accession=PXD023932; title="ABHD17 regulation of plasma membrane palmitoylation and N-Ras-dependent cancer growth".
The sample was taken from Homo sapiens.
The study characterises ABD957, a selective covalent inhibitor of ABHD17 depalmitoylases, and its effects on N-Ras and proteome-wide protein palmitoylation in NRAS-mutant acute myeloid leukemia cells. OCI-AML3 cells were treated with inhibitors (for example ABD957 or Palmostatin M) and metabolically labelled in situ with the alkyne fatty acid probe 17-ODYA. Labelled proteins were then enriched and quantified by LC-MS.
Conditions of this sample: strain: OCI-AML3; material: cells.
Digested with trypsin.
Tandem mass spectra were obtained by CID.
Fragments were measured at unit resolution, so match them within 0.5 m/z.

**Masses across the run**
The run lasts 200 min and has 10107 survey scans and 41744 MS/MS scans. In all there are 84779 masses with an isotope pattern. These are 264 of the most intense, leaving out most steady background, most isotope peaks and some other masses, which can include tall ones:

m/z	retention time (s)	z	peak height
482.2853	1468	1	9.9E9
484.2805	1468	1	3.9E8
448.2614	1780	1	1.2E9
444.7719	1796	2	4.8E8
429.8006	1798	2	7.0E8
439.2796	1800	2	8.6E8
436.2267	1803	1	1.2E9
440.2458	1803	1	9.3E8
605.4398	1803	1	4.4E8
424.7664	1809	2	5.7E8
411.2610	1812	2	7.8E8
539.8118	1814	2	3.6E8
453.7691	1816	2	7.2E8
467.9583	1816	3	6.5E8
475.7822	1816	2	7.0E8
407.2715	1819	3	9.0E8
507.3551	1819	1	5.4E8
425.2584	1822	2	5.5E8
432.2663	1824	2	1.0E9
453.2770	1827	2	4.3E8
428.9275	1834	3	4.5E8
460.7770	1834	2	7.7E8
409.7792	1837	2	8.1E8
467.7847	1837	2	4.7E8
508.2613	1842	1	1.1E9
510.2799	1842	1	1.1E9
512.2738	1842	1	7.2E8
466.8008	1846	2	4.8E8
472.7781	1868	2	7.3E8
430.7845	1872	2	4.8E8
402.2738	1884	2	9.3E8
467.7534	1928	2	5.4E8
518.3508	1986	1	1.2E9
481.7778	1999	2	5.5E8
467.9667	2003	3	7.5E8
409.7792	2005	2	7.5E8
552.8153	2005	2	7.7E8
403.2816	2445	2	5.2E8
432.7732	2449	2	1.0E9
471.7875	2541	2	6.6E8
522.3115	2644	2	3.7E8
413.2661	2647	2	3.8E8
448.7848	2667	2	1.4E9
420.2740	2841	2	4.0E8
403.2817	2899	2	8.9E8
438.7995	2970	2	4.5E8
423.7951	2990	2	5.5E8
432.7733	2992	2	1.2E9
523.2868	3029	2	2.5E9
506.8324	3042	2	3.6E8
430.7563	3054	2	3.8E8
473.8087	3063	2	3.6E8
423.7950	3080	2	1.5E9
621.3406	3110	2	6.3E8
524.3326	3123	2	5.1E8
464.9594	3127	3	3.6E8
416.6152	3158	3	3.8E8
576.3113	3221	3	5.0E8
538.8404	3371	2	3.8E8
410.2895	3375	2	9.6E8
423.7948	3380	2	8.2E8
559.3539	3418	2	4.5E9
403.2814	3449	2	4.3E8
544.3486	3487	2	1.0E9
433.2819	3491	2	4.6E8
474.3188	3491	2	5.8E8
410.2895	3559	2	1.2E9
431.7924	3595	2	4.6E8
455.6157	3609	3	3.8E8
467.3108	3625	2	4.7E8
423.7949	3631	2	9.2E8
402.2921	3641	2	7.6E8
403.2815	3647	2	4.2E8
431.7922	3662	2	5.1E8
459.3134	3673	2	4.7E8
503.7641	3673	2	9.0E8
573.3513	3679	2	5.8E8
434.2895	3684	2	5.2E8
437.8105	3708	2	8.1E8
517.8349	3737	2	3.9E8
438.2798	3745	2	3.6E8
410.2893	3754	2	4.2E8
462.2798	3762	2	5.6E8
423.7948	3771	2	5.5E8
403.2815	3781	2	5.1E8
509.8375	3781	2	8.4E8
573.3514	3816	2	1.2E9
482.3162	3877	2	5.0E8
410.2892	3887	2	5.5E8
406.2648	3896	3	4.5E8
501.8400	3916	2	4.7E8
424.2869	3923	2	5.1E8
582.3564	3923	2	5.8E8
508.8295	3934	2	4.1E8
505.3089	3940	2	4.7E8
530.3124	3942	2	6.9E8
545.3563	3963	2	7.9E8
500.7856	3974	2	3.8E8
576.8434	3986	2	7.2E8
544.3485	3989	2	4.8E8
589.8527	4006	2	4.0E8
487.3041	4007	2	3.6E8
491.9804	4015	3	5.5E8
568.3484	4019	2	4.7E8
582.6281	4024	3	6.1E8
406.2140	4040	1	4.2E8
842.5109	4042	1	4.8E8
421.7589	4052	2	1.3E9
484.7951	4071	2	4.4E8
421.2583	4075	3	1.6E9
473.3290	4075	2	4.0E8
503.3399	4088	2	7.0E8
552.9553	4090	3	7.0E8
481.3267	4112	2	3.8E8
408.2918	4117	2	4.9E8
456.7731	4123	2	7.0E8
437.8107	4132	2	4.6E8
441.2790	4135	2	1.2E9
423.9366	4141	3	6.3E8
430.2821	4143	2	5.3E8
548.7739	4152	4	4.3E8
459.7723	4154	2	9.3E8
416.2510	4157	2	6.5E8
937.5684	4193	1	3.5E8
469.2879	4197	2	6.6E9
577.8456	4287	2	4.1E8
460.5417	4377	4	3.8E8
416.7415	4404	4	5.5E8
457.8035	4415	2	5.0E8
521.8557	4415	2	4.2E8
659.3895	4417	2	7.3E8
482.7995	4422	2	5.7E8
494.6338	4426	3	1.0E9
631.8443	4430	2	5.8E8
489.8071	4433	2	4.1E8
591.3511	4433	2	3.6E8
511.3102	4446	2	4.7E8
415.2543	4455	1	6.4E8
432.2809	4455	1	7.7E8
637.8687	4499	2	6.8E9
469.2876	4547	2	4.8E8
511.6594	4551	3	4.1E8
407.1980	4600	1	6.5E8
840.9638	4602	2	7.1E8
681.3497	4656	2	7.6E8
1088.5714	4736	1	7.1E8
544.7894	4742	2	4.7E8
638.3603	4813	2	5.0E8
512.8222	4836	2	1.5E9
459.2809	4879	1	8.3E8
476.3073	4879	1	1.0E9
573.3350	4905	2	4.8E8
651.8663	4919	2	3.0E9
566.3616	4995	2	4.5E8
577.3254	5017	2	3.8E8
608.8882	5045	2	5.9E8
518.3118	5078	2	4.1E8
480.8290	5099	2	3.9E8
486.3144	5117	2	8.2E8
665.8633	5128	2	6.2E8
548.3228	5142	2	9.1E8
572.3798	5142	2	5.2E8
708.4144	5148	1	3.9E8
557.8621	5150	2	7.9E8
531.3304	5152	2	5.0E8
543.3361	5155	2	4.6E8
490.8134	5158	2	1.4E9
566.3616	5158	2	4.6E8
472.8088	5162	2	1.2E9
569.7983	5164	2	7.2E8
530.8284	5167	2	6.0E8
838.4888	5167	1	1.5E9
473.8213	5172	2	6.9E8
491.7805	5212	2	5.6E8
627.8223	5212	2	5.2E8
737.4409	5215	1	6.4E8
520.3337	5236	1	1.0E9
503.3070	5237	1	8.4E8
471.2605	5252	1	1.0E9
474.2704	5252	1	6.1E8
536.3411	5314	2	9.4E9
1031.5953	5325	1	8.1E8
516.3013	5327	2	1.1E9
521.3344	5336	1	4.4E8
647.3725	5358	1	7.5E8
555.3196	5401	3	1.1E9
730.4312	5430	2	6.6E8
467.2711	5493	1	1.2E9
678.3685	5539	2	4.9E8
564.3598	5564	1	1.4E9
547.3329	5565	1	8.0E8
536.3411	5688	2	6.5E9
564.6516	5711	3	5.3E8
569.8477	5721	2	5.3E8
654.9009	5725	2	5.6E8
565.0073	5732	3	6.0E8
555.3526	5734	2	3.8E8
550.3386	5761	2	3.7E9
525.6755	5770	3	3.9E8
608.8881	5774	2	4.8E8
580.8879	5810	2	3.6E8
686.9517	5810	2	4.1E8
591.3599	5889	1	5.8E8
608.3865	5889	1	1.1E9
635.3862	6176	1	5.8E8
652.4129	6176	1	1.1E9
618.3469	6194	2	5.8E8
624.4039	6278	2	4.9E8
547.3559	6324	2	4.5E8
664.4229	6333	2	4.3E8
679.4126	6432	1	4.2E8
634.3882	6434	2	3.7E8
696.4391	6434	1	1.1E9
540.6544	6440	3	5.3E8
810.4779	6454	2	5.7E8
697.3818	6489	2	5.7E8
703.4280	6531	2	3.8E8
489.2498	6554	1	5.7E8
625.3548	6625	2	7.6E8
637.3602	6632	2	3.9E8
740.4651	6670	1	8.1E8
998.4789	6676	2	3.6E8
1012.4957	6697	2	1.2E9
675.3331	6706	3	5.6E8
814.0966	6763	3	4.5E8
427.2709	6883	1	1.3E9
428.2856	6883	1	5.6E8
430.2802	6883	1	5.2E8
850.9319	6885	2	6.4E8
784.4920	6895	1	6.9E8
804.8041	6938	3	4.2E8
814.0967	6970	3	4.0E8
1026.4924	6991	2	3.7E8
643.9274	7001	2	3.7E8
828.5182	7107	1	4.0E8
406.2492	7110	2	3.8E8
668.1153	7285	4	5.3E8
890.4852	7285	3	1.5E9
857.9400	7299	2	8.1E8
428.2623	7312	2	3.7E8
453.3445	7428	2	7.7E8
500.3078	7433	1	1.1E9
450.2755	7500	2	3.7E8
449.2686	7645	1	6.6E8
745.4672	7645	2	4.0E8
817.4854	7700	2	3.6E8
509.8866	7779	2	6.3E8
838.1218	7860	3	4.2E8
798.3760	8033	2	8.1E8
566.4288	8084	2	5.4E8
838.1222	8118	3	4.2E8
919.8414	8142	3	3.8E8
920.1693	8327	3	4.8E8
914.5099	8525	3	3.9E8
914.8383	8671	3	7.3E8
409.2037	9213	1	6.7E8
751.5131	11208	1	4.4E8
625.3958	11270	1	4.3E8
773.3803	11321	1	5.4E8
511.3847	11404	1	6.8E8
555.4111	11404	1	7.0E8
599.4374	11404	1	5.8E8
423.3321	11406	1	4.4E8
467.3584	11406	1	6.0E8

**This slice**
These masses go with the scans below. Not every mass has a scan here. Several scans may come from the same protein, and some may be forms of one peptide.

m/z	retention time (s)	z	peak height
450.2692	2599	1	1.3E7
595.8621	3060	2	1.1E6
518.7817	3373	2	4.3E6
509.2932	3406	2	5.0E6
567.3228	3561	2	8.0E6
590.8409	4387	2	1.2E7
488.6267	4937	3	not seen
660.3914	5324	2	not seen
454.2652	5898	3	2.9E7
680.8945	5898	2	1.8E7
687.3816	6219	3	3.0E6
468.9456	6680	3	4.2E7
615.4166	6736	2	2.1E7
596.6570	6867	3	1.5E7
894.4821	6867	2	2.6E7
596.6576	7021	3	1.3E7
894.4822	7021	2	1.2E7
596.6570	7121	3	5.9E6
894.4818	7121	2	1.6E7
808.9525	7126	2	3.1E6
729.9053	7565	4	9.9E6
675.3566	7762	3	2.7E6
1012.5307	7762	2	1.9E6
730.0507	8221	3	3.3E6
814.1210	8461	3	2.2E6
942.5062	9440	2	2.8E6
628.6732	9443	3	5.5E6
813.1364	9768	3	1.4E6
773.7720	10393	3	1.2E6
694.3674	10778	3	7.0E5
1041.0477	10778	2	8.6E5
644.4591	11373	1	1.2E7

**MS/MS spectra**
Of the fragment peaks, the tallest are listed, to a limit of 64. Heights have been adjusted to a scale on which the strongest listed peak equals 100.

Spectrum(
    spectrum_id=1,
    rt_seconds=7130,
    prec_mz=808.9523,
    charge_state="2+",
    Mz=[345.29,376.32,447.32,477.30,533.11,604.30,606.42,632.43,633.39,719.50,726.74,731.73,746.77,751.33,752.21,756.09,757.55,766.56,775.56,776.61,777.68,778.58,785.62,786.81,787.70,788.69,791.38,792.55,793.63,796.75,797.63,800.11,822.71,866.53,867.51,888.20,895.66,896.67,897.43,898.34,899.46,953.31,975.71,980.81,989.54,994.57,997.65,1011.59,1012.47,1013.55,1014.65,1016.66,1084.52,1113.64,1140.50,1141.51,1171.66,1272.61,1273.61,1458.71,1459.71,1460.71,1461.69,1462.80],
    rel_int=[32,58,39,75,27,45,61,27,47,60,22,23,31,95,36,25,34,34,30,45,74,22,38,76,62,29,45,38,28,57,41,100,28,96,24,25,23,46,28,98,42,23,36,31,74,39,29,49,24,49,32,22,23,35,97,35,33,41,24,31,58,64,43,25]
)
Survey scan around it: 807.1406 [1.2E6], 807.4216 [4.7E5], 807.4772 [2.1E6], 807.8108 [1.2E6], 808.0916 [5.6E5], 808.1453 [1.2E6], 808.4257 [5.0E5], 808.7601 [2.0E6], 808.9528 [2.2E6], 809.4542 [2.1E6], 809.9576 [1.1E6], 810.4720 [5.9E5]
Peak assignments: 376.32 is y1 | 477.30 is y2 | 606.42 is y3 | 719.50 is y4 | 866.53 is y5 | 1013.55 is y6 | 1084.52 is y7 | 1171.66 is y8 | 1272.61 is y9 | 345.29 is b1 | 533.11 is b3 | 604.30 is b4 | 751.33 is b5 | 898.34 is b6 | 1011.59 is b7 | 1140.50 is b8 | 800.11 is parent-H2O^2 | 752.21 is b5 isotope | 867.51 is y5 isotope | 899.46 is b6 isotope | 1012.47 is b7 isotope | 1014.65 is y6 isotope | 1141.51 is b8 isotope | 1273.61 is y9 isotope
Candidates:
1. [TMT6plex]-DTSAFFLETK[TMT6plex] [99%]
From: Docking protein 2 (DOK2, O60496)

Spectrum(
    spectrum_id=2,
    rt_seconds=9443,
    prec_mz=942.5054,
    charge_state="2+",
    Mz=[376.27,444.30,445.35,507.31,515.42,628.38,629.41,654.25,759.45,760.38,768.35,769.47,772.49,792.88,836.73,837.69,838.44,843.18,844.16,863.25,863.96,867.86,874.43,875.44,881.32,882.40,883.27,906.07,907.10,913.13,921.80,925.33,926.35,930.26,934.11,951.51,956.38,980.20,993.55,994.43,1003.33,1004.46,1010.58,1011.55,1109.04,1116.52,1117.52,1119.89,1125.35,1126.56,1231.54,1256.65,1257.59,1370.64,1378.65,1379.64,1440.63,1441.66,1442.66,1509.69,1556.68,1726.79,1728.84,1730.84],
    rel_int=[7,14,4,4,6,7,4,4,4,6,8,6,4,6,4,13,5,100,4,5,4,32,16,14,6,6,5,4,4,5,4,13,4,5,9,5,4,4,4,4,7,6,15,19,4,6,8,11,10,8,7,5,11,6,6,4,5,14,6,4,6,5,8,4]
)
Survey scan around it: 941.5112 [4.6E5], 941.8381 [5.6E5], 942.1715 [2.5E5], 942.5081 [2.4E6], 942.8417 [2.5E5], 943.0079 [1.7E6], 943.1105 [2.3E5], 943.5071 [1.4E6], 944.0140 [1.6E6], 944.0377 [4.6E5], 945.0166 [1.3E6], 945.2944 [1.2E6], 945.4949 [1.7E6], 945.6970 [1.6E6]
Peak assignments: 376.27 is y1 | 507.31 is y2 | 654.25 is y3 | 768.35 is y4 | 1010.58 is y6 | 1256.65 is y8 | 444.30 is b2 | 515.42 is b3 | 628.38 is b4 | 759.45 is b5 | 874.43 is b6 | 1116.52 is b8 | 993.55 is y6-NH3 | 445.35 is b2 isotope
Candidates:
1. [TMT6plex]-VDALMDEINFMK[TMT6plex] [99%]
From: Keratin, type II cytoskeletal 5 (KRT5, P13647) (or a close relative), a common contaminant

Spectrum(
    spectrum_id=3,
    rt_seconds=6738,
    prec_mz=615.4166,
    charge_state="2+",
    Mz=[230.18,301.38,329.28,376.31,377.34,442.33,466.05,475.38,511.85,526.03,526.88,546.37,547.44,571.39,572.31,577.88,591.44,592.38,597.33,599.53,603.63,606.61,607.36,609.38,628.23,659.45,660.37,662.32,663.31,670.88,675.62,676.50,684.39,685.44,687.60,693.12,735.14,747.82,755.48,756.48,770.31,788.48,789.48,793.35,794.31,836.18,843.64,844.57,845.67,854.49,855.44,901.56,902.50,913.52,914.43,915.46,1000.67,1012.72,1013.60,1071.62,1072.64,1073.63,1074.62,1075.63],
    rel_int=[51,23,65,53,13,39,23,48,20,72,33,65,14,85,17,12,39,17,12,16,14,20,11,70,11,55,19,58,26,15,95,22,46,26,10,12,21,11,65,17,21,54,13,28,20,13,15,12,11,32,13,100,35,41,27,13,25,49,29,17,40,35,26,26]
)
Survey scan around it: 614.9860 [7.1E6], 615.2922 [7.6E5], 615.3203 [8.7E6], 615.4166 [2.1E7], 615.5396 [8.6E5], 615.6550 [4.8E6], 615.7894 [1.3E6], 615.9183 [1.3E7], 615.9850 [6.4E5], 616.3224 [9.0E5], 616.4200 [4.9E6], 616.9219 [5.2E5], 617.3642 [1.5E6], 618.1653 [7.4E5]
Peak assignments: 376.31 is y1 | 475.38 is y2 | 546.37 is y3 | 659.45 is y4 | 788.48 is y5 | 901.56 is y6 | 329.28 is b1 | 442.33 is b2 | 571.39 is b3 | 684.39 is b4 | 755.48 is b5 | 854.49 is b6 | 301.38 is a1 | 606.61 is parent-H2O^2 | 377.34 is y1 isotope | 547.44 is y3 isotope | 572.31 is b3 isotope | 660.37 is y4 isotope | 685.44 is b4 isotope | 756.48 is b5 isotope | 789.48 is y5 isotope | 855.44 is b6 isotope | 902.50 is y6 isotope
Candidates:
1. [TMT6plex]-VIELAVK[TMT6plex] [95%]
From: Oxidoreductase NAD-binding domain-containing protein 1 (OXNAD1, Q96HP4)

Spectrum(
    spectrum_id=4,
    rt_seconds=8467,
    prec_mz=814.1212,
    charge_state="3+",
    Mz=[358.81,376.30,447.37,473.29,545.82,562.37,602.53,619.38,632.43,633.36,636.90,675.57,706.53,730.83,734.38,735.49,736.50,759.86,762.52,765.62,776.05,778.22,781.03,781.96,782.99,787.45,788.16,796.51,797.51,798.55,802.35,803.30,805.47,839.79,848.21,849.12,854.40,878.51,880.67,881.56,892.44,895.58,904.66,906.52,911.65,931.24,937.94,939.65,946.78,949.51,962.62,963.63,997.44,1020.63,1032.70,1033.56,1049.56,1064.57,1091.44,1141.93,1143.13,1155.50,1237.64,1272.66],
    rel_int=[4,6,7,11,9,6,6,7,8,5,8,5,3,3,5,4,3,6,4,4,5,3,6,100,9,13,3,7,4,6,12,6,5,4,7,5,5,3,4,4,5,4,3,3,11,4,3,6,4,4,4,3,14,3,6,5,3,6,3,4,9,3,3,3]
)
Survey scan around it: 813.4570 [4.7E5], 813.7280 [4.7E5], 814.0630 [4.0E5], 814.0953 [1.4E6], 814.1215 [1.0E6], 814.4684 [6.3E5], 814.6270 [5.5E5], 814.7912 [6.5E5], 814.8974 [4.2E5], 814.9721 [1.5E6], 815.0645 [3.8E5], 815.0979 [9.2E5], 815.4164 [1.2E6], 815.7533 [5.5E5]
Peak assignments: 734.38 is y6 | 962.62 is y8 | 1049.56 is y9 | 1237.64 is y11 | 545.82 is b5^2 | 796.51 is b10^2 | 911.65 is b12^2 | 1020.63 is b14^2 | 636.90 is b7-H2O^2 | 787.45 is b10-H2O^2
Candidates:
1. [TMT6plex]-K[TMT6plex]EYPNLSTSLDDAFLLR [99%]
From: Alpha-tocopherol transfer protein-like (TTPAL, Q9BTX7)

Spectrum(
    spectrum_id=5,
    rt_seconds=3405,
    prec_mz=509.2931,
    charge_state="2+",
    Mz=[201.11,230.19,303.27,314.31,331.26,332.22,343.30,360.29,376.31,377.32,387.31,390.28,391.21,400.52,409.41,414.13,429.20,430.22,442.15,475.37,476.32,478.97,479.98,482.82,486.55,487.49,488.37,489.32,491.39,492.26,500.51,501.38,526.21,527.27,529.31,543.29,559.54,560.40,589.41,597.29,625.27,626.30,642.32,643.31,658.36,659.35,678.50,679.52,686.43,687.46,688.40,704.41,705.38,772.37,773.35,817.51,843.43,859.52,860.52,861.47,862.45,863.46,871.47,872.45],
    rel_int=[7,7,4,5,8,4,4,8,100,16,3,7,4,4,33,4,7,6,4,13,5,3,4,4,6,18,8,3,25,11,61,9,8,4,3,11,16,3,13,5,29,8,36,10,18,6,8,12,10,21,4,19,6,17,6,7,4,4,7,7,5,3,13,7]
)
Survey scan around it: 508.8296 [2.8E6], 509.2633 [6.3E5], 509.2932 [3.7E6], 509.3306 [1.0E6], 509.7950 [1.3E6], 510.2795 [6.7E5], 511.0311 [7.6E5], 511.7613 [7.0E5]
Peak assignments: 376.31 is y1 | 475.37 is y2 | 589.41 is y3 | 704.41 is y4 | 817.51 is y5 | 409.41 is y5^2 | 201.11 is b2 | 314.31 is b3 | 429.20 is b4 | 543.29 is b5 | 642.32 is b6 | 686.43 is y4-H2O | 687.46 is y4-NH3 | 526.21 is b5-NH3 | 625.27 is b6-NH3 | 500.51 is parent-H2O^2 | 377.32 is y1 isotope | 476.32 is y2 isotope | 626.30 is b6-NH3 isotope | 643.31 is b6 isotope | 688.40 is y4-NH3 isotope | 705.38 is y4 isotope
Candidates:
1. AEIDNVK[TMT6plex] [98%]
From: Keratin, type II cytoskeletal 5 (KRT5, P13647) (or a close relative), a common contaminant

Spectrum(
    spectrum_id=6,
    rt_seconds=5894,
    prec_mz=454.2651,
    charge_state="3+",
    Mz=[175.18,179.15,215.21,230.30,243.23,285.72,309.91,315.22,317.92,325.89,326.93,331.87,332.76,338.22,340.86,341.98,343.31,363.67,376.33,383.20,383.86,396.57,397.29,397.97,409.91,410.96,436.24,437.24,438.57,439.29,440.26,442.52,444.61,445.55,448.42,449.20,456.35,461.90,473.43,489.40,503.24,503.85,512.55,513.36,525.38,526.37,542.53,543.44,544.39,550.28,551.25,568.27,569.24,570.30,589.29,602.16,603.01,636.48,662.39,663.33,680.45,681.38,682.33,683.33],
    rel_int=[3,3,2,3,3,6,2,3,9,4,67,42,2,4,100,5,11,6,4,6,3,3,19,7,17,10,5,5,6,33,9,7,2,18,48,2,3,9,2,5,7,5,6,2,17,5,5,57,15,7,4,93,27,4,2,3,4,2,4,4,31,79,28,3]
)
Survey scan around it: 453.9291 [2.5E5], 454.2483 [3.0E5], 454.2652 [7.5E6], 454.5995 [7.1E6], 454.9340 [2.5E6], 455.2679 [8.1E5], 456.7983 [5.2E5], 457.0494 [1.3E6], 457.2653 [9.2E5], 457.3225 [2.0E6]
Peak assignments: 175.18 is y1 | 338.22 is y2 | 439.29 is y3 | 568.27 is y4 | 681.38 is y5 | 409.91 is y6^2 | 343.31 is b1 | 456.35 is b2 | 543.44 is b3 | 680.45 is b4 | 340.86 is b4^2 | 397.29 is b5^2 | 461.90 is b6^2 | 525.38 is b3-H2O | 331.87 is b4-H2O^2 | 448.42 is parent-H2O^3 | 440.26 is y3 isotope | 526.37 is b3-H2O isotope | 544.39 is b3 isotope | 569.24 is y4 isotope | 682.33 is y5 isotope
Candidates:
1. [TMT6plex]-ILSHLETYR [99%]
From: Cytochrome c oxidase subunit 8A, mitochondrial (COX8A, P10176)

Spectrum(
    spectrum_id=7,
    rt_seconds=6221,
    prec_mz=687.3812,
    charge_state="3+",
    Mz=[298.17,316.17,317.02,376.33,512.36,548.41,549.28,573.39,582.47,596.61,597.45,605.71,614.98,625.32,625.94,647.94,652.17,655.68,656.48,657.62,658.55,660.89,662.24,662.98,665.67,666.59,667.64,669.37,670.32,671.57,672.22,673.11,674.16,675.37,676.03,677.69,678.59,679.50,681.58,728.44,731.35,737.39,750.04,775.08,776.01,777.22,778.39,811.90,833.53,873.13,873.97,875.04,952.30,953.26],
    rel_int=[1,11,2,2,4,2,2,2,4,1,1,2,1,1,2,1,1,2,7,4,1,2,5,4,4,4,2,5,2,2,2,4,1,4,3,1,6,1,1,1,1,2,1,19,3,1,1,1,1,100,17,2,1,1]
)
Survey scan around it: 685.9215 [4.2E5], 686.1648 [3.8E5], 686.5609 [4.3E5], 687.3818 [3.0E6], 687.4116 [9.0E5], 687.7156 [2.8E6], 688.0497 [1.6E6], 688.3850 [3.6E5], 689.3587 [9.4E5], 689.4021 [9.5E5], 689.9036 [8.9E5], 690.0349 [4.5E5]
Peak assignments: no ion series assigned
Candidates: not identified

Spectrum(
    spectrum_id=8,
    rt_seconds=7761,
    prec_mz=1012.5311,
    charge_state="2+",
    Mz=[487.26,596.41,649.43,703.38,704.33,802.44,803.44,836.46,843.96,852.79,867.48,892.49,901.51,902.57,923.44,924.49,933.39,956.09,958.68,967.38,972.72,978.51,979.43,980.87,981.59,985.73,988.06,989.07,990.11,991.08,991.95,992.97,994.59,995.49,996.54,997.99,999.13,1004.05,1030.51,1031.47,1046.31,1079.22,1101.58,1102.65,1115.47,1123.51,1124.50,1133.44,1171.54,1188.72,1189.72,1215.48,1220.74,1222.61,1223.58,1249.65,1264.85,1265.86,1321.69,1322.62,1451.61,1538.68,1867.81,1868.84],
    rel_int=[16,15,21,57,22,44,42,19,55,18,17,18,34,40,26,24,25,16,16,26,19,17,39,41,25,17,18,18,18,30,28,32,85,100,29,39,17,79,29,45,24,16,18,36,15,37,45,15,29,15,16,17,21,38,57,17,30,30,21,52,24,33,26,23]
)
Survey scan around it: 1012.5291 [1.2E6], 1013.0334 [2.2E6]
Peak assignments: 836.46 is y7 | 923.44 is y8 | 994.59 is y9 | 1123.51 is y10 | 1222.61 is y11 | 1321.69 is y12 | 487.26 is b3 | 703.38 is b5 | 802.44 is b6 | 901.51 is b7 | 1030.51 is b8 | 1101.58 is b9 | 1188.72 is b10 | 704.33 is b5 isotope
Candidates:
1. [TMT6plex]-SGLSEVVEASSLSWSTR [90%]
From: Vesicle transport protein SFT2B (SFT2D2, O95562)

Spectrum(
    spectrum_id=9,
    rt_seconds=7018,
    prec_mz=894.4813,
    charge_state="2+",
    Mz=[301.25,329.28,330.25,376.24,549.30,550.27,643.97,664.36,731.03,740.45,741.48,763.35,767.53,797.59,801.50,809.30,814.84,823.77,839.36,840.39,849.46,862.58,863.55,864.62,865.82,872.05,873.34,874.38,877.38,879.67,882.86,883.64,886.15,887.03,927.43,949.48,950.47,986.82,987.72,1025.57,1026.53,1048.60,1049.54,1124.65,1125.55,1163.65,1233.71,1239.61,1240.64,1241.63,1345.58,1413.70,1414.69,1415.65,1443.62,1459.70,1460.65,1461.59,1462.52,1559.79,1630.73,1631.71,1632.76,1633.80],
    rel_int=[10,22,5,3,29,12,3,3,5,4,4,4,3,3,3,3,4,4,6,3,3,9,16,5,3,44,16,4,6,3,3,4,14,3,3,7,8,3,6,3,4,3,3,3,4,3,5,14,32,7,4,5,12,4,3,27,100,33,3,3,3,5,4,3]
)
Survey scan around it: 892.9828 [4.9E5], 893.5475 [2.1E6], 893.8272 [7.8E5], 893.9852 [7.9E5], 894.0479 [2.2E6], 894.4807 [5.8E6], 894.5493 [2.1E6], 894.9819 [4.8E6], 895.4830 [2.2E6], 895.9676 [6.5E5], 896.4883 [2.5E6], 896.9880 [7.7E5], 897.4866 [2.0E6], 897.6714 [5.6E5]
Peak assignments: 549.30 is y4 | 664.36 is y5 | 763.35 is y6 | 862.58 is y7 | 949.48 is y8 | 1048.60 is y9 | 1233.71 is y11 | 1459.70 is y13 | 329.28 is b1 | 740.45 is b5 | 839.36 is b6 | 1025.57 is b8 | 1124.65 is b9 | 1239.61 is b10 | 1345.58 is y12-NH3 | 301.25 is a1 | 550.27 is y4 isotope | 840.39 is b6 isotope
Candidates:
1. [TMT6plex]-VPT[Formyl]ANVSVVDLTC[Carbamidomethyl]R [90%]
From: Glyceraldehyde-3-phosphate dehydrogenase (GAPDH, P04406)

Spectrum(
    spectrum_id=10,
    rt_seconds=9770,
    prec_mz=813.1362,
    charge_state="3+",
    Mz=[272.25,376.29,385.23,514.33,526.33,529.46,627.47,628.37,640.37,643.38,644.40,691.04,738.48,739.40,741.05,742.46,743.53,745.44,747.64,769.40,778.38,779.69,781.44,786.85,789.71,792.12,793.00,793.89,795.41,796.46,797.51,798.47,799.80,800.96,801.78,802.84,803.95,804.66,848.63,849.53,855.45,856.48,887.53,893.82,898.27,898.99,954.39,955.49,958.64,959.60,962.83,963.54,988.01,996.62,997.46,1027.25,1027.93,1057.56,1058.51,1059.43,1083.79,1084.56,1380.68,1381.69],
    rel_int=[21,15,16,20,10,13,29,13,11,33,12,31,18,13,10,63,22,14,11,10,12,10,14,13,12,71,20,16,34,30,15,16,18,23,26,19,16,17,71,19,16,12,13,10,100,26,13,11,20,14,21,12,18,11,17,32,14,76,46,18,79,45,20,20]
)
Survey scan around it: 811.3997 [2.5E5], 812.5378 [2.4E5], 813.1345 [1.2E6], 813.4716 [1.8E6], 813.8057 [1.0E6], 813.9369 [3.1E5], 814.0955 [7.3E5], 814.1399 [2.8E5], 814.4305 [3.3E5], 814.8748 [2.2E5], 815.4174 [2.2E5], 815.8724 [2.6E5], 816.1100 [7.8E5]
Peak assignments: 272.25 is y2 | 385.23 is y3 | 514.33 is y4 | 643.38 is y5 | 742.46 is y6 | 855.45 is y7 | 1380.68 is y12 | 691.04 is y12^2 | 627.47 is b4 | 887.53 is b6 | 958.64 is b7 | 1057.56 is b8 | 792.12 is b13^2 | 848.63 is b14^2 | 898.27 is b15^2 | 962.83 is b16^2 | 1027.25 is b17^2 | 1083.79 is b18^2 | 628.37 is b4 isotope | 644.40 is y5 isotope | 743.53 is y6 isotope | 959.60 is b7 isotope | 1058.51 is b8 isotope | 1381.69 is y12 isotope
Candidates:
1. [TMT6plex]-NVLAPYAVPSELVLVEEIPR [99%]
From: Malonate--CoA ligase ACSF3, mitochondrial (ACSF3, Q4G176)

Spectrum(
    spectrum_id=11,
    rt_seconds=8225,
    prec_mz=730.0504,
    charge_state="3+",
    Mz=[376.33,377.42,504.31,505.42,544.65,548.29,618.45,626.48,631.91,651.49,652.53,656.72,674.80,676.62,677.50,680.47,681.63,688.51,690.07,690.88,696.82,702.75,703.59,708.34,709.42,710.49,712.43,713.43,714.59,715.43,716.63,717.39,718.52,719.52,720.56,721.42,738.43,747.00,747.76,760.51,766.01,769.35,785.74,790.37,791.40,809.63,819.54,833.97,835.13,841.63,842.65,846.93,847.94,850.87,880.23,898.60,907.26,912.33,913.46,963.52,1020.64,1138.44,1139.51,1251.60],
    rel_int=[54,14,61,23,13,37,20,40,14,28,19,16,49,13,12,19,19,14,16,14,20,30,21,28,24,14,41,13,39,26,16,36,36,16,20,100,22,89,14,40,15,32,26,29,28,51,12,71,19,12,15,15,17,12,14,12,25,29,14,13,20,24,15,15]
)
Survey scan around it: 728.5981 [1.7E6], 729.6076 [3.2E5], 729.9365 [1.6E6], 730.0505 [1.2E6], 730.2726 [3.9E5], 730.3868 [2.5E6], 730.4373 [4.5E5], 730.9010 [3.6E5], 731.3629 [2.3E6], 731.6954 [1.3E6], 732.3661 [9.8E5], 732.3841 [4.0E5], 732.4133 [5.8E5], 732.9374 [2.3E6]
Peak assignments: 376.33 is y1 | 504.31 is y2 | 651.49 is y3 | 738.43 is y4 | 809.63 is y5 | 696.82 is y10^2 | 912.33 is b6 | 1138.44 is b8 | 1251.60 is b9 | 626.48 is b9^2 | 769.35 is b12^2 | 907.26 is b14^2 | 720.56 is y4-H2O | 760.51 is b12-H2O^2 | 913.46 is b6 isotope | 1139.51 is b8 isotope
Candidates:
1. [TMT6plex]-FGSEFS[Formyl]PELQASFQK[TMT6plex] [55%]
2. [TMT6plex]-FGS[Formyl]EFSPELQASFQK[TMT6plex] [30%]
From: Hemoglobin fetal subunit beta (P02081, Bos taurus) (or a close relative), a common contaminant

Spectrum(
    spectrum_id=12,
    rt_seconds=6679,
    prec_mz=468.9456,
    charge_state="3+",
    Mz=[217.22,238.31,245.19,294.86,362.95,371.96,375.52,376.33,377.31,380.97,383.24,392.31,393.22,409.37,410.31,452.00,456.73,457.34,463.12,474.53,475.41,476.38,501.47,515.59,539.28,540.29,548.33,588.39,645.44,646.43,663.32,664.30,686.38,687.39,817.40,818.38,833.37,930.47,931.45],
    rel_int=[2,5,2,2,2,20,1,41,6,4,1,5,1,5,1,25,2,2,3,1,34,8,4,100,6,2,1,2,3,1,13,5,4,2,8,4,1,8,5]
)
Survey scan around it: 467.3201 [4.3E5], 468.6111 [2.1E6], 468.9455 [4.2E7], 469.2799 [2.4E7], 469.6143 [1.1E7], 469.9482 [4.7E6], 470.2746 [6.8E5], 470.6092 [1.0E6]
Peak assignments: 376.33 is y1 | 294.86 is y3^2 | 817.40 is b5 | 515.59 is b7^2 | 686.38 is y4-NH3 | 463.12 is parent-H2O^3 | 687.39 is y4-NH3 isotope | 818.38 is b5 isotope
Candidates:
1. [TMT6plex]-M[Oxidation]LVIDPDK[TMT6plex] [55%]
From: Mitogen-activated protein kinase 9 (MAPK9, P45984), if the peptide is right

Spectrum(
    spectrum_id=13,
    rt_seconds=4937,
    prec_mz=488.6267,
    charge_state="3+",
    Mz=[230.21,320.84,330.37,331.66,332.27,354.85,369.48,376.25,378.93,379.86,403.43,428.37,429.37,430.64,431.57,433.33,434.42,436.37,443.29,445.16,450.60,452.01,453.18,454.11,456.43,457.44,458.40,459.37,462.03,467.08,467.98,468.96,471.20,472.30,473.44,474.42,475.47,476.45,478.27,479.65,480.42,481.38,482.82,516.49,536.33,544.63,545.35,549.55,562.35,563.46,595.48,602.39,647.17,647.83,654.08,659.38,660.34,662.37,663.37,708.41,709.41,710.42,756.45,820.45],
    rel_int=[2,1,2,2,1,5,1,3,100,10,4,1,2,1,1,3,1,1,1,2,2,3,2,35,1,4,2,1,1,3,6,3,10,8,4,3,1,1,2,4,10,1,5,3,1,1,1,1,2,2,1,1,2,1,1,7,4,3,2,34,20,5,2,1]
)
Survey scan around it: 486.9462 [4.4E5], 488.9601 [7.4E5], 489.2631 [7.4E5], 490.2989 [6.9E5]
Peak assignments: 376.25 is y1 | 433.33 is y2 | 562.35 is y3 | 659.38 is y4 | 330.37 is y4^2 | 378.93 is y5^2 | 480.42 is b2 | 708.41 is b4 | 354.85 is b4^2 | 403.43 is b5^2 | 452.01 is b6^2 | 516.49 is b7^2 | 481.38 is b2 isotope | 709.41 is b4 isotope
Candidates:
1. [TMT6plex]-IHS[Formyl]LPPEGK[TMT6plex] [90%]
From: Cytochrome c oxidase subunit 8A, mitochondrial (COX8A, P10176)

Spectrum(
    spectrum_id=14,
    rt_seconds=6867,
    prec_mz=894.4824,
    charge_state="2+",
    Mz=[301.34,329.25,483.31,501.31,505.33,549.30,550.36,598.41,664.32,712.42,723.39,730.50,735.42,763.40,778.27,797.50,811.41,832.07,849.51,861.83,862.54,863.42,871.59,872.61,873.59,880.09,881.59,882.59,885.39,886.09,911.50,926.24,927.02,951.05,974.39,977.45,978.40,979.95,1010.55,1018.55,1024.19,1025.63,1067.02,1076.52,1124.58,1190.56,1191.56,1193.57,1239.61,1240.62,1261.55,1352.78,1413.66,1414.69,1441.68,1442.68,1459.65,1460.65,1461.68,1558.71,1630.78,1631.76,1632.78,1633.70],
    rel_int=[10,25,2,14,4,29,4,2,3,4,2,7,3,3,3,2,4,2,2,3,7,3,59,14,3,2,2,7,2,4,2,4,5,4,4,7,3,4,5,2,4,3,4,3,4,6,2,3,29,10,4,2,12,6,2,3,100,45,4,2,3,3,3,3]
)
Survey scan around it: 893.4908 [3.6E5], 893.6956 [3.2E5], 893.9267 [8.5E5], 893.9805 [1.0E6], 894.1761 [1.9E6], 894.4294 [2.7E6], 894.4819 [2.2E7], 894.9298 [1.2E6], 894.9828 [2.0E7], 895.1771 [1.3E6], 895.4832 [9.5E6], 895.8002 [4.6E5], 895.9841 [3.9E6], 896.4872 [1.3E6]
The same precursor as scan 9, but 3 min earlier. A modification may sit on another residue here, which would move the fragments between the two sites. The peaks in common include scan 9's b8, b9, b10, y4, y5, y6, y7 and y13.
Peak assignments: 549.30 is y4 | 664.32 is y5 | 763.40 is y6 | 862.54 is y7 | 977.45 is y8 | 1076.52 is y9 | 1190.56 is y10 | 1261.55 is y11 | 1459.65 is y13 | 730.50 is y13^2 | 329.25 is b1 | 598.41 is b4 | 712.42 is b5 | 811.41 is b6 | 1025.63 is b8 | 1124.58 is b9 | 1239.61 is b10 | 1352.78 is b11 | 1441.68 is y13-H2O | 1442.68 is y13-NH3 | 301.34 is a1 | 550.36 is y4 isotope | 863.42 is y7 isotope | 978.40 is y8 isotope | 1191.56 is y10 isotope | 1240.62 is b10 isotope | 1460.65 is y13 isotope
Candidates:
1. [TMT6plex]-VPTANVS[Formyl]VVDLTC[Carbamidomethyl]R [90%]
From: Glyceraldehyde-3-phosphate dehydrogenase (GAPDH, P04406)

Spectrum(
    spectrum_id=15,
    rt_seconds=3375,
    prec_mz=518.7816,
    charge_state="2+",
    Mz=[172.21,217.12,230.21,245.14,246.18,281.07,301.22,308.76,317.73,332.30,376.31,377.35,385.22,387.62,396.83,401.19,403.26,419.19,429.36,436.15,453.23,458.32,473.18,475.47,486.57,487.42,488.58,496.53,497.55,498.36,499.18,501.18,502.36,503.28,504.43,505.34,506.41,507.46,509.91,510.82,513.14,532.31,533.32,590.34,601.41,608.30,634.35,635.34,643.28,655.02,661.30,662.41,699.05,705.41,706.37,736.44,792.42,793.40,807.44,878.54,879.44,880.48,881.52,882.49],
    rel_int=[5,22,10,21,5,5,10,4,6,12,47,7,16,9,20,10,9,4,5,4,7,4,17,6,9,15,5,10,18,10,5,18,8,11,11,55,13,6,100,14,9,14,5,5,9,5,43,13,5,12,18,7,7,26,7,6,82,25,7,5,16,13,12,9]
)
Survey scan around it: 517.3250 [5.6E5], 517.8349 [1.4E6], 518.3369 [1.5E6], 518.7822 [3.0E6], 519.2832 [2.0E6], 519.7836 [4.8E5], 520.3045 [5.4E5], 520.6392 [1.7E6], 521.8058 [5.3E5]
Peak assignments: 376.31 is y1 | 505.34 is y2 | 634.35 is y3 | 705.41 is y4 | 792.42 is y5 | 396.83 is y5^2 | 453.23 is y6^2 | 245.14 is b2 | 332.30 is b3 | 403.26 is b4 | 532.31 is b5 | 661.30 is b6 | 385.22 is b4-H2O | 643.28 is b6-H2O | 217.12 is a2 | 509.91 is parent-H2O^2 | 377.35 is y1 isotope | 506.41 is y2 isotope | 533.32 is b5 isotope | 635.34 is y3 isotope | 662.41 is b6 isotope | 706.37 is y4 isotope | 793.40 is y5 isotope
Candidates:
1. MLSAEEK[TMT6plex] [99%]
From: Hemoglobin fetal subunit beta (P02081, Bos taurus) (or a close relative), a common contaminant

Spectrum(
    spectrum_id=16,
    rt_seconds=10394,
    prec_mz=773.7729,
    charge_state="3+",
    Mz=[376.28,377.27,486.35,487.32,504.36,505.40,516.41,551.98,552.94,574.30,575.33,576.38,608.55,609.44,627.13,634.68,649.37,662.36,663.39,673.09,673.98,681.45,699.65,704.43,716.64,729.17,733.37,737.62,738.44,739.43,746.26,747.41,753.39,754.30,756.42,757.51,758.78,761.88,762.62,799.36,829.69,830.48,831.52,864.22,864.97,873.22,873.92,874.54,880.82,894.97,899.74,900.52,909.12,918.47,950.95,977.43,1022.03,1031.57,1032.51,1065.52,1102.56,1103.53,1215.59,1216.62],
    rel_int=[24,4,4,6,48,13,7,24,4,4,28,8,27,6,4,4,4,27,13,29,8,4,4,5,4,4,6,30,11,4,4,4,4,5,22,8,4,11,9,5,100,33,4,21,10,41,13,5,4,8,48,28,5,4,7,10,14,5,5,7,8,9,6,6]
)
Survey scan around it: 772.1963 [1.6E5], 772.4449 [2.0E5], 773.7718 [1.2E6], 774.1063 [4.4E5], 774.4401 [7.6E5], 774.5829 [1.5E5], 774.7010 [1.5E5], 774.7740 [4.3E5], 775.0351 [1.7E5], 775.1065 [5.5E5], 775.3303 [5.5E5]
Peak assignments: 376.28 is y1 | 504.36 is y2 | 575.33 is y3 | 662.36 is y4 | 918.47 is b6 | 1031.57 is b7 | 1102.56 is b8 | 551.98 is b8^2 | 1215.59 is b9 | 608.55 is b9^2 | 673.09 is b10^2 | 737.62 is b11^2 | 829.69 is b13^2 | 873.22 is b14^2 | 486.35 is y2-H2O | 487.32 is y2-NH3 | 753.39 is b5-H2O | 864.22 is b14-H2O^2 | 899.74 is b15-H2O^2 | 377.27 is y1 isotope | 505.40 is y2 isotope | 576.38 is y3 isotope | 663.39 is y4 isotope
Candidates:
1. [TMT6plex]-QGNEIFLALEEAISAQK[TMT6plex] [99%]
From: Docking protein 2 (DOK2, O60496)

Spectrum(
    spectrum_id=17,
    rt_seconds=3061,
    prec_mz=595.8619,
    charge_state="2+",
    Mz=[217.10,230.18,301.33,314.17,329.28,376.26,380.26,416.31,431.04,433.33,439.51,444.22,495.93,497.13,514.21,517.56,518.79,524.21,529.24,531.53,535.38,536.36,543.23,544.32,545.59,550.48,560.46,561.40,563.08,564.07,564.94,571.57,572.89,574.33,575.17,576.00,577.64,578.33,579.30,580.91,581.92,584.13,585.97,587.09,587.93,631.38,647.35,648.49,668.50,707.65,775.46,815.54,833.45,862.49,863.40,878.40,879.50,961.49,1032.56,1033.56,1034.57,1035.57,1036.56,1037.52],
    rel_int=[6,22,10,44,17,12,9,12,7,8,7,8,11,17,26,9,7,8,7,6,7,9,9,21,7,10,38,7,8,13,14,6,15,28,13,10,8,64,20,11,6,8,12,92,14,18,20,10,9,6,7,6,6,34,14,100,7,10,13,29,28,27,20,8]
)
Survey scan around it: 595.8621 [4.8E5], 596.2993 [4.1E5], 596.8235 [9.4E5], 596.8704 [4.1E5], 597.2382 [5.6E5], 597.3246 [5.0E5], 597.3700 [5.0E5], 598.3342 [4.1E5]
Peak assignments: 376.26 is y1 | 560.46 is y3 | 647.35 is y4 | 775.46 is y5 | 862.49 is y6 | 329.28 is b1 | 416.31 is b2 | 544.32 is b3 | 631.38 is b4 | 815.54 is b6 | 301.33 is a1 | 587.09 is parent-H2O^2 | 561.40 is y3 isotope | 648.49 is y4 isotope | 863.40 is y6 isotope
Candidates:
1. [TMT6plex]-VSQSPSK[TMT6plex] [95%]
From: Syntaxin-18 (STX18, Q9P2W9)

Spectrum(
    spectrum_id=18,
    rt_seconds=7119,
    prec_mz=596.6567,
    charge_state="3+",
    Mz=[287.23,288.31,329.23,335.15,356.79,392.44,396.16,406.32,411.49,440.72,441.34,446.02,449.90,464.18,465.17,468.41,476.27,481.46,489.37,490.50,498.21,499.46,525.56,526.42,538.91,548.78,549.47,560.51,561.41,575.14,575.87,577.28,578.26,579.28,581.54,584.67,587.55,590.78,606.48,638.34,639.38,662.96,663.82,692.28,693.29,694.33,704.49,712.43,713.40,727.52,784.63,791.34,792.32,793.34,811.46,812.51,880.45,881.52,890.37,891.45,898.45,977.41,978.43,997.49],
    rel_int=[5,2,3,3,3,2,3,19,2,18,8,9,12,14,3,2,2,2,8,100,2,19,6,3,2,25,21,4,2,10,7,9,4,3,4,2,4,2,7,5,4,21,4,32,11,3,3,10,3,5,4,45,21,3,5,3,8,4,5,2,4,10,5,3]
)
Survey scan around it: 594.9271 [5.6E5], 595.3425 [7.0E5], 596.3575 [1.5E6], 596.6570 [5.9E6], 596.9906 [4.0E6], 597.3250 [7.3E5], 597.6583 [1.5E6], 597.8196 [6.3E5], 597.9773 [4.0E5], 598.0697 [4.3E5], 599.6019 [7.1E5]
The same neutral mass as scan 14, in a different charge state, but 4 min later. A modification may sit on another residue here, which would move the fragments between the two sites. Recurring here: scan 14's b1, b5, b6 and y8.
Peak assignments: 335.15 is y2 | 464.18 is y3 | 577.28 is y4 | 692.28 is y5 | 791.34 is y6 | 396.16 is y6^2 | 890.37 is y7 | 446.02 is y7^2 | 977.41 is y8 | 489.37 is y8^2 | 538.91 is y9^2 | 329.23 is b1 | 712.43 is b5 | 811.46 is b6 | 406.32 is b6^2 | 898.45 is b7 | 449.90 is b7^2 | 997.49 is b8 | 499.46 is b8^2 | 548.78 is b9^2 | 662.96 is b11^2 | 727.52 is b12^2 | 880.45 is b7-H2O | 440.72 is b7-H2O^2 | 490.50 is b8-H2O^2 | 465.17 is y3 isotope | 578.26 is y4 isotope | 693.29 is y5 isotope | 713.40 is b5 isotope | 792.32 is y6 isotope | 812.51 is b6 isotope | 891.45 is y7 isotope | 978.43 is y8 isotope
Candidates:
1. [TMT6plex]-VPTANVSVVDLT[Formyl]C[Carbamidomethyl]R [90%]
From: Glyceraldehyde-3-phosphate dehydrogenase (GAPDH, P04406)

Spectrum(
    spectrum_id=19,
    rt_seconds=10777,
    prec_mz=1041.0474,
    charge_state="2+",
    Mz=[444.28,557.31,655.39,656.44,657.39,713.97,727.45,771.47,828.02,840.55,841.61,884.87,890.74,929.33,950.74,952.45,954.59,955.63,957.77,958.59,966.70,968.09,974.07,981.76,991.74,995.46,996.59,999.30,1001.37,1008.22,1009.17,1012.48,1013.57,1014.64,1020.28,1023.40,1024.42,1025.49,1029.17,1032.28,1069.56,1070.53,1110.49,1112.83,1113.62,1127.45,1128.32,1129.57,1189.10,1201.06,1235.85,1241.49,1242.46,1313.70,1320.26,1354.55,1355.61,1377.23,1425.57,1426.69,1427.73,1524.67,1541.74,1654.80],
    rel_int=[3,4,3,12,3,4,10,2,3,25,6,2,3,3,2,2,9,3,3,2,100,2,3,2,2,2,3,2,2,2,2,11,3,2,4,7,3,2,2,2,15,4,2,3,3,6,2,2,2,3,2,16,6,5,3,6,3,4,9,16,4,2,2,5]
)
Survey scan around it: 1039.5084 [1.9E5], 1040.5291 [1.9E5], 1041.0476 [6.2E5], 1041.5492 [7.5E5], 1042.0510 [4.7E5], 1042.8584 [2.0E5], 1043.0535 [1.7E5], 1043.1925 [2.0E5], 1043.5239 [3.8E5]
Peak assignments: 1012.48 is y8 | 1127.45 is y9 | 1241.49 is y10 | 1354.55 is y11 | 1425.57 is y12 | 1524.67 is y13 | 444.28 is b2 | 557.31 is b3 | 656.44 is b4 | 727.45 is b5 | 840.55 is b6 | 954.59 is b7 | 1069.56 is b8 | 1313.70 is b10 | 1426.69 is b11 | 1541.74 is b12 | 1654.80 is b13 | 995.46 is y8-NH3 | 1110.49 is y9-NH3 | 657.39 is b4 isotope | 841.61 is b6 isotope | 955.63 is b7 isotope | 1013.57 is y8 isotope | 1070.53 is b8 isotope | 1128.32 is y9 isotope | 1242.46 is y10 isotope | 1355.61 is y11 isotope | 1427.73 is b11 isotope
Candidates:
1. [TMT6plex]-VDIVAINDPFIDLNYM [99%]
From: Glyceraldehyde-3-phosphate dehydrogenase (GAPDH, P04406)

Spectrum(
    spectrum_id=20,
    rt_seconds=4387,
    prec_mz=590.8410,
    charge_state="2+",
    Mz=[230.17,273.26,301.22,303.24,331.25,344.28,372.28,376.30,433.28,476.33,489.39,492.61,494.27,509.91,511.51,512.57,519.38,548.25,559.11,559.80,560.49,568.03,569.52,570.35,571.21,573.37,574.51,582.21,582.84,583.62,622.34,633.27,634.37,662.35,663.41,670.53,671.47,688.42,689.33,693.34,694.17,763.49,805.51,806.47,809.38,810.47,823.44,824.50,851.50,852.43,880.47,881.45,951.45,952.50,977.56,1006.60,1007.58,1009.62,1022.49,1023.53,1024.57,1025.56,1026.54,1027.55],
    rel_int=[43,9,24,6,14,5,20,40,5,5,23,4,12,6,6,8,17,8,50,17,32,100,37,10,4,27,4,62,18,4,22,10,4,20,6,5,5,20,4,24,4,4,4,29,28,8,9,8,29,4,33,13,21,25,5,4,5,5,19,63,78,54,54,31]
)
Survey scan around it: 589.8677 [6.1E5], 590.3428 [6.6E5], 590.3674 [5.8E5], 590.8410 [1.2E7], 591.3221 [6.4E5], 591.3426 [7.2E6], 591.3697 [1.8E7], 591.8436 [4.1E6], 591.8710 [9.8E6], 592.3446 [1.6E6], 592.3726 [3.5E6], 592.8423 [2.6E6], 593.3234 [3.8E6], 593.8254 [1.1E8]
Peak assignments: 376.30 is y1 | 433.28 is y2 | 548.25 is y3 | 662.35 is y4 | 809.38 is y5 | 880.47 is y6 | 301.22 is b1 | 372.28 is b2 | 519.38 is b3 | 633.27 is b4 | 805.51 is b6 | 273.26 is a1 | 344.28 is a2 | 582.21 is parent-H2O^2 | 634.37 is b4 isotope | 663.41 is y4 isotope | 810.47 is y5 isotope | 881.45 is y6 isotope
Candidates:
1. [TMT6plex]-AAFNS[Formyl]GK[TMT6plex] [90%]
From: Glyceraldehyde-3-phosphate dehydrogenase (GAPDH, P04406)

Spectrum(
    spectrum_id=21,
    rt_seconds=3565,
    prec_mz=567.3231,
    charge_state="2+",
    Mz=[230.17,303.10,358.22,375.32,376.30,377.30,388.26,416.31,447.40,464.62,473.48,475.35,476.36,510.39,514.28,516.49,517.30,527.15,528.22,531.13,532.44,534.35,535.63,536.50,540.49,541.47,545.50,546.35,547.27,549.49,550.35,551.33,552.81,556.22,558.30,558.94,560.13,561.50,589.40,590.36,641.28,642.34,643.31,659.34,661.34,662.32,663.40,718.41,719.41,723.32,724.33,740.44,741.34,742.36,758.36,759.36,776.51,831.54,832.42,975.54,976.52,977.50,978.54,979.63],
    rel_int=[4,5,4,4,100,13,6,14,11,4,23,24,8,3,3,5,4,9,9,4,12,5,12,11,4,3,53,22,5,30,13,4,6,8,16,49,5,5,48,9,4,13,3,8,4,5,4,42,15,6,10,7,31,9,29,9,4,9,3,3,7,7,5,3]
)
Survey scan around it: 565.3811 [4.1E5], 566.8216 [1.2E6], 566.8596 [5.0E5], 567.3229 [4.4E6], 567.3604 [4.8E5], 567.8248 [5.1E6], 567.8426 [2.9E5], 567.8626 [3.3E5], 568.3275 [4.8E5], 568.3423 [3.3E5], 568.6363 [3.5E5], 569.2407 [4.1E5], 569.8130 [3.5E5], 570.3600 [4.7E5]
Peak assignments: 376.30 is y1 | 475.35 is y2 | 589.40 is y3 | 718.41 is y4 | 831.54 is y5 | 473.48 is y6^2 | 303.10 is b3 | 659.34 is b6 | 758.36 is b7 | 358.22 is y1-H2O | 528.22 is b5-NH3 | 641.28 is b6-H2O | 642.34 is b6-NH3 | 740.44 is b7-H2O | 741.34 is b7-NH3 | 388.26 is a4 | 416.31 is b4 or y5^2 | 558.30 is parent-H2O^2 | 377.30 is y1 isotope | 476.36 is y2 isotope | 590.36 is y3 isotope | 643.31 is b6-NH3 isotope | 719.41 is y4 isotope | 742.36 is b7-NH3 isotope | 759.36 is b7 isotope | 832.42 is y5 isotope
Candidates:
1. TSNLENVK[TMT6plex] [99%]
From: Histamine N-methyltransferase (HNMT, P50135)

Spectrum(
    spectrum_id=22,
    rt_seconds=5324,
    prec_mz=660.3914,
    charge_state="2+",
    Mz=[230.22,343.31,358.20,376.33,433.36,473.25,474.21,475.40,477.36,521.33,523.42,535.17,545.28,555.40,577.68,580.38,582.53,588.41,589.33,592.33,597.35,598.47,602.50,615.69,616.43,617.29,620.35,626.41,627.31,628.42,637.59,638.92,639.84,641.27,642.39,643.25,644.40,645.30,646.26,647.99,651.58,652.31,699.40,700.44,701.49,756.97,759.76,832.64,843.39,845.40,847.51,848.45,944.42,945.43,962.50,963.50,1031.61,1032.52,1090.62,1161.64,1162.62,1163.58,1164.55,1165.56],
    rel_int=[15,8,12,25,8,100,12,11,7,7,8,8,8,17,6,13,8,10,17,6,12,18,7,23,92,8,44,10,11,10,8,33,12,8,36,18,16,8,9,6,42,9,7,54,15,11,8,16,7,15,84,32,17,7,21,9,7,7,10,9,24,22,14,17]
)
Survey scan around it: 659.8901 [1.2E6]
Peak assignments: 376.33 is y1 | 700.44 is y4 | 847.51 is y5 | 962.50 is y6 | 358.20 is b1 | 473.25 is b2 | 620.35 is b3 | 845.40 is b5 | 944.42 is b6 | 699.40 is b4-H2O | 592.33 is a3 | 651.58 is parent-H2O^2 | 474.21 is b2 isotope | 701.49 is y4 isotope | 848.45 is y5 isotope | 963.50 is y6 isotope
Candidates:
1. [TMT6plex]-QDFPQVK[TMT6plex] [98%]
From: Required for meiotic nuclear division protein 1 homolog (RMND1, Q9NWS8)

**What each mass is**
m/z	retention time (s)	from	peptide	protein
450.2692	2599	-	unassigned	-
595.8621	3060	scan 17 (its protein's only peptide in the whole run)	[TMT6plex]-VSQSPSK[TMT6plex]	STX18 (rests on one peptide)
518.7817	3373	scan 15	MLSAEEK[TMT6plex]	Hemoglobin fetal subunit beta (P02081) of Bos taurus (or a close relative), a contaminant
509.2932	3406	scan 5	AEIDNVK[TMT6plex]	KRT5 (or a close relative), a contaminant
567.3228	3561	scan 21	TSNLENVK[TMT6plex]	HNMT
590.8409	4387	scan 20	[TMT6plex]-AAFNS[Formyl]GK[TMT6plex]	GAPDH
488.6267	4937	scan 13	[TMT6plex]-IHS[Formyl]LPPEGK[TMT6plex]	COX8A
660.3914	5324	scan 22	[TMT6plex]-QDFPQVK[TMT6plex]	RMND1
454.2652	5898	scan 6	[TMT6plex]-ILSHLETYR	COX8A
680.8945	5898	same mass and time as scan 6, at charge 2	[TMT6plex]-ILSHLETYR	COX8A
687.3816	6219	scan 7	unassigned	-
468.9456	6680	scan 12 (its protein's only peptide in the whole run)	[TMT6plex]-M[Oxidation]LVIDPDK[TMT6plex] (uncertain)	MAPK9, if the peptide is right (rests on one peptide)
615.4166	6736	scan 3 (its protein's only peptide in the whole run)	[TMT6plex]-VIELAVK[TMT6plex]	OXNAD1 (rests on one peptide)
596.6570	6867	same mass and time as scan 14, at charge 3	[TMT6plex]-VPTANVS[Formyl]VVDLTC[Carbamidomethyl]R	GAPDH
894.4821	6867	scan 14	[TMT6plex]-VPTANVS[Formyl]VVDLTC[Carbamidomethyl]R	GAPDH
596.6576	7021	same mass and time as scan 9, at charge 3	[TMT6plex]-VPT[Formyl]ANVSVVDLTC[Carbamidomethyl]R	GAPDH
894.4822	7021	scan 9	[TMT6plex]-VPT[Formyl]ANVSVVDLTC[Carbamidomethyl]R	GAPDH
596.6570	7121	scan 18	[TMT6plex]-VPTANVSVVDLT[Formyl]C[Carbamidomethyl]R	GAPDH
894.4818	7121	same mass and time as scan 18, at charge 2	[TMT6plex]-VPTANVSVVDLT[Formyl]C[Carbamidomethyl]R	GAPDH
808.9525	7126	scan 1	[TMT6plex]-DTSAFFLETK[TMT6plex]	DOK2
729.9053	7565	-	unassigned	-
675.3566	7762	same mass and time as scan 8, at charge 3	[TMT6plex]-SGLSEVVEASSLSWSTR	SFT2D2
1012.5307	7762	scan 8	[TMT6plex]-SGLSEVVEASSLSWSTR	SFT2D2
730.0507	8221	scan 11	[TMT6plex]-FGSEFS[Formyl]PELQASFQK[TMT6plex] (site uncertain)	Hemoglobin fetal subunit beta (P02081) of Bos taurus (or a close relative), a contaminant
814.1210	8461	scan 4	[TMT6plex]-K[TMT6plex]EYPNLSTSLDDAFLLR	TTPAL
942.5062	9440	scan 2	[TMT6plex]-VDALMDEINFMK[TMT6plex]	KRT5 (or a close relative), a contaminant
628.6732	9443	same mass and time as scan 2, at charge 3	[TMT6plex]-VDALMDEINFMK[TMT6plex]	KRT5 (or a close relative), a contaminant
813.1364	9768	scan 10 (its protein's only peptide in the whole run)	[TMT6plex]-NVLAPYAVPSELVLVEEIPR	ACSF3 (rests on one peptide)
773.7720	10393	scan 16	[TMT6plex]-QGNEIFLALEEAISAQK[TMT6plex]	DOK2
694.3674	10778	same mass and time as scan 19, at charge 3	[TMT6plex]-VDIVAINDPFIDLNYM	GAPDH
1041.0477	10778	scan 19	[TMT6plex]-VDIVAINDPFIDLNYM	GAPDH
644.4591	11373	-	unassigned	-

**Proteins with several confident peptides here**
- Scans 1 and 16: 2 peptides of Docking protein 2 (DOK2, O60496). These scans cover residues 80-89 and 230-246 of its 412 residues.
- Scans 2 and 5: 2 peptides of Keratin, type II cytoskeletal 5 (KRT5, P13647), a common contaminant. These scans cover residues 293-304 and 398-404 of its 590 residues.
- Scans 6 and 13: 2 peptides of Cytochrome c oxidase subunit 8A, mitochondrial (COX8A, P10176). These scans cover residues 26-34 and 58-66 of its 69 residues.
- Scans 9, 14, 18, 19 and 20: 3 peptides of Glyceraldehyde-3-phosphate dehydrogenase (GAPDH, P04406). These scans cover residues 21-43 and 235-248 of its 335 residues.
- Scans 11 and 15: 2 peptides of Hemoglobin fetal subunit beta (P02081, Bos taurus), a common contaminant. These scans cover residues 1-7 and 117-131 of its 145 residues.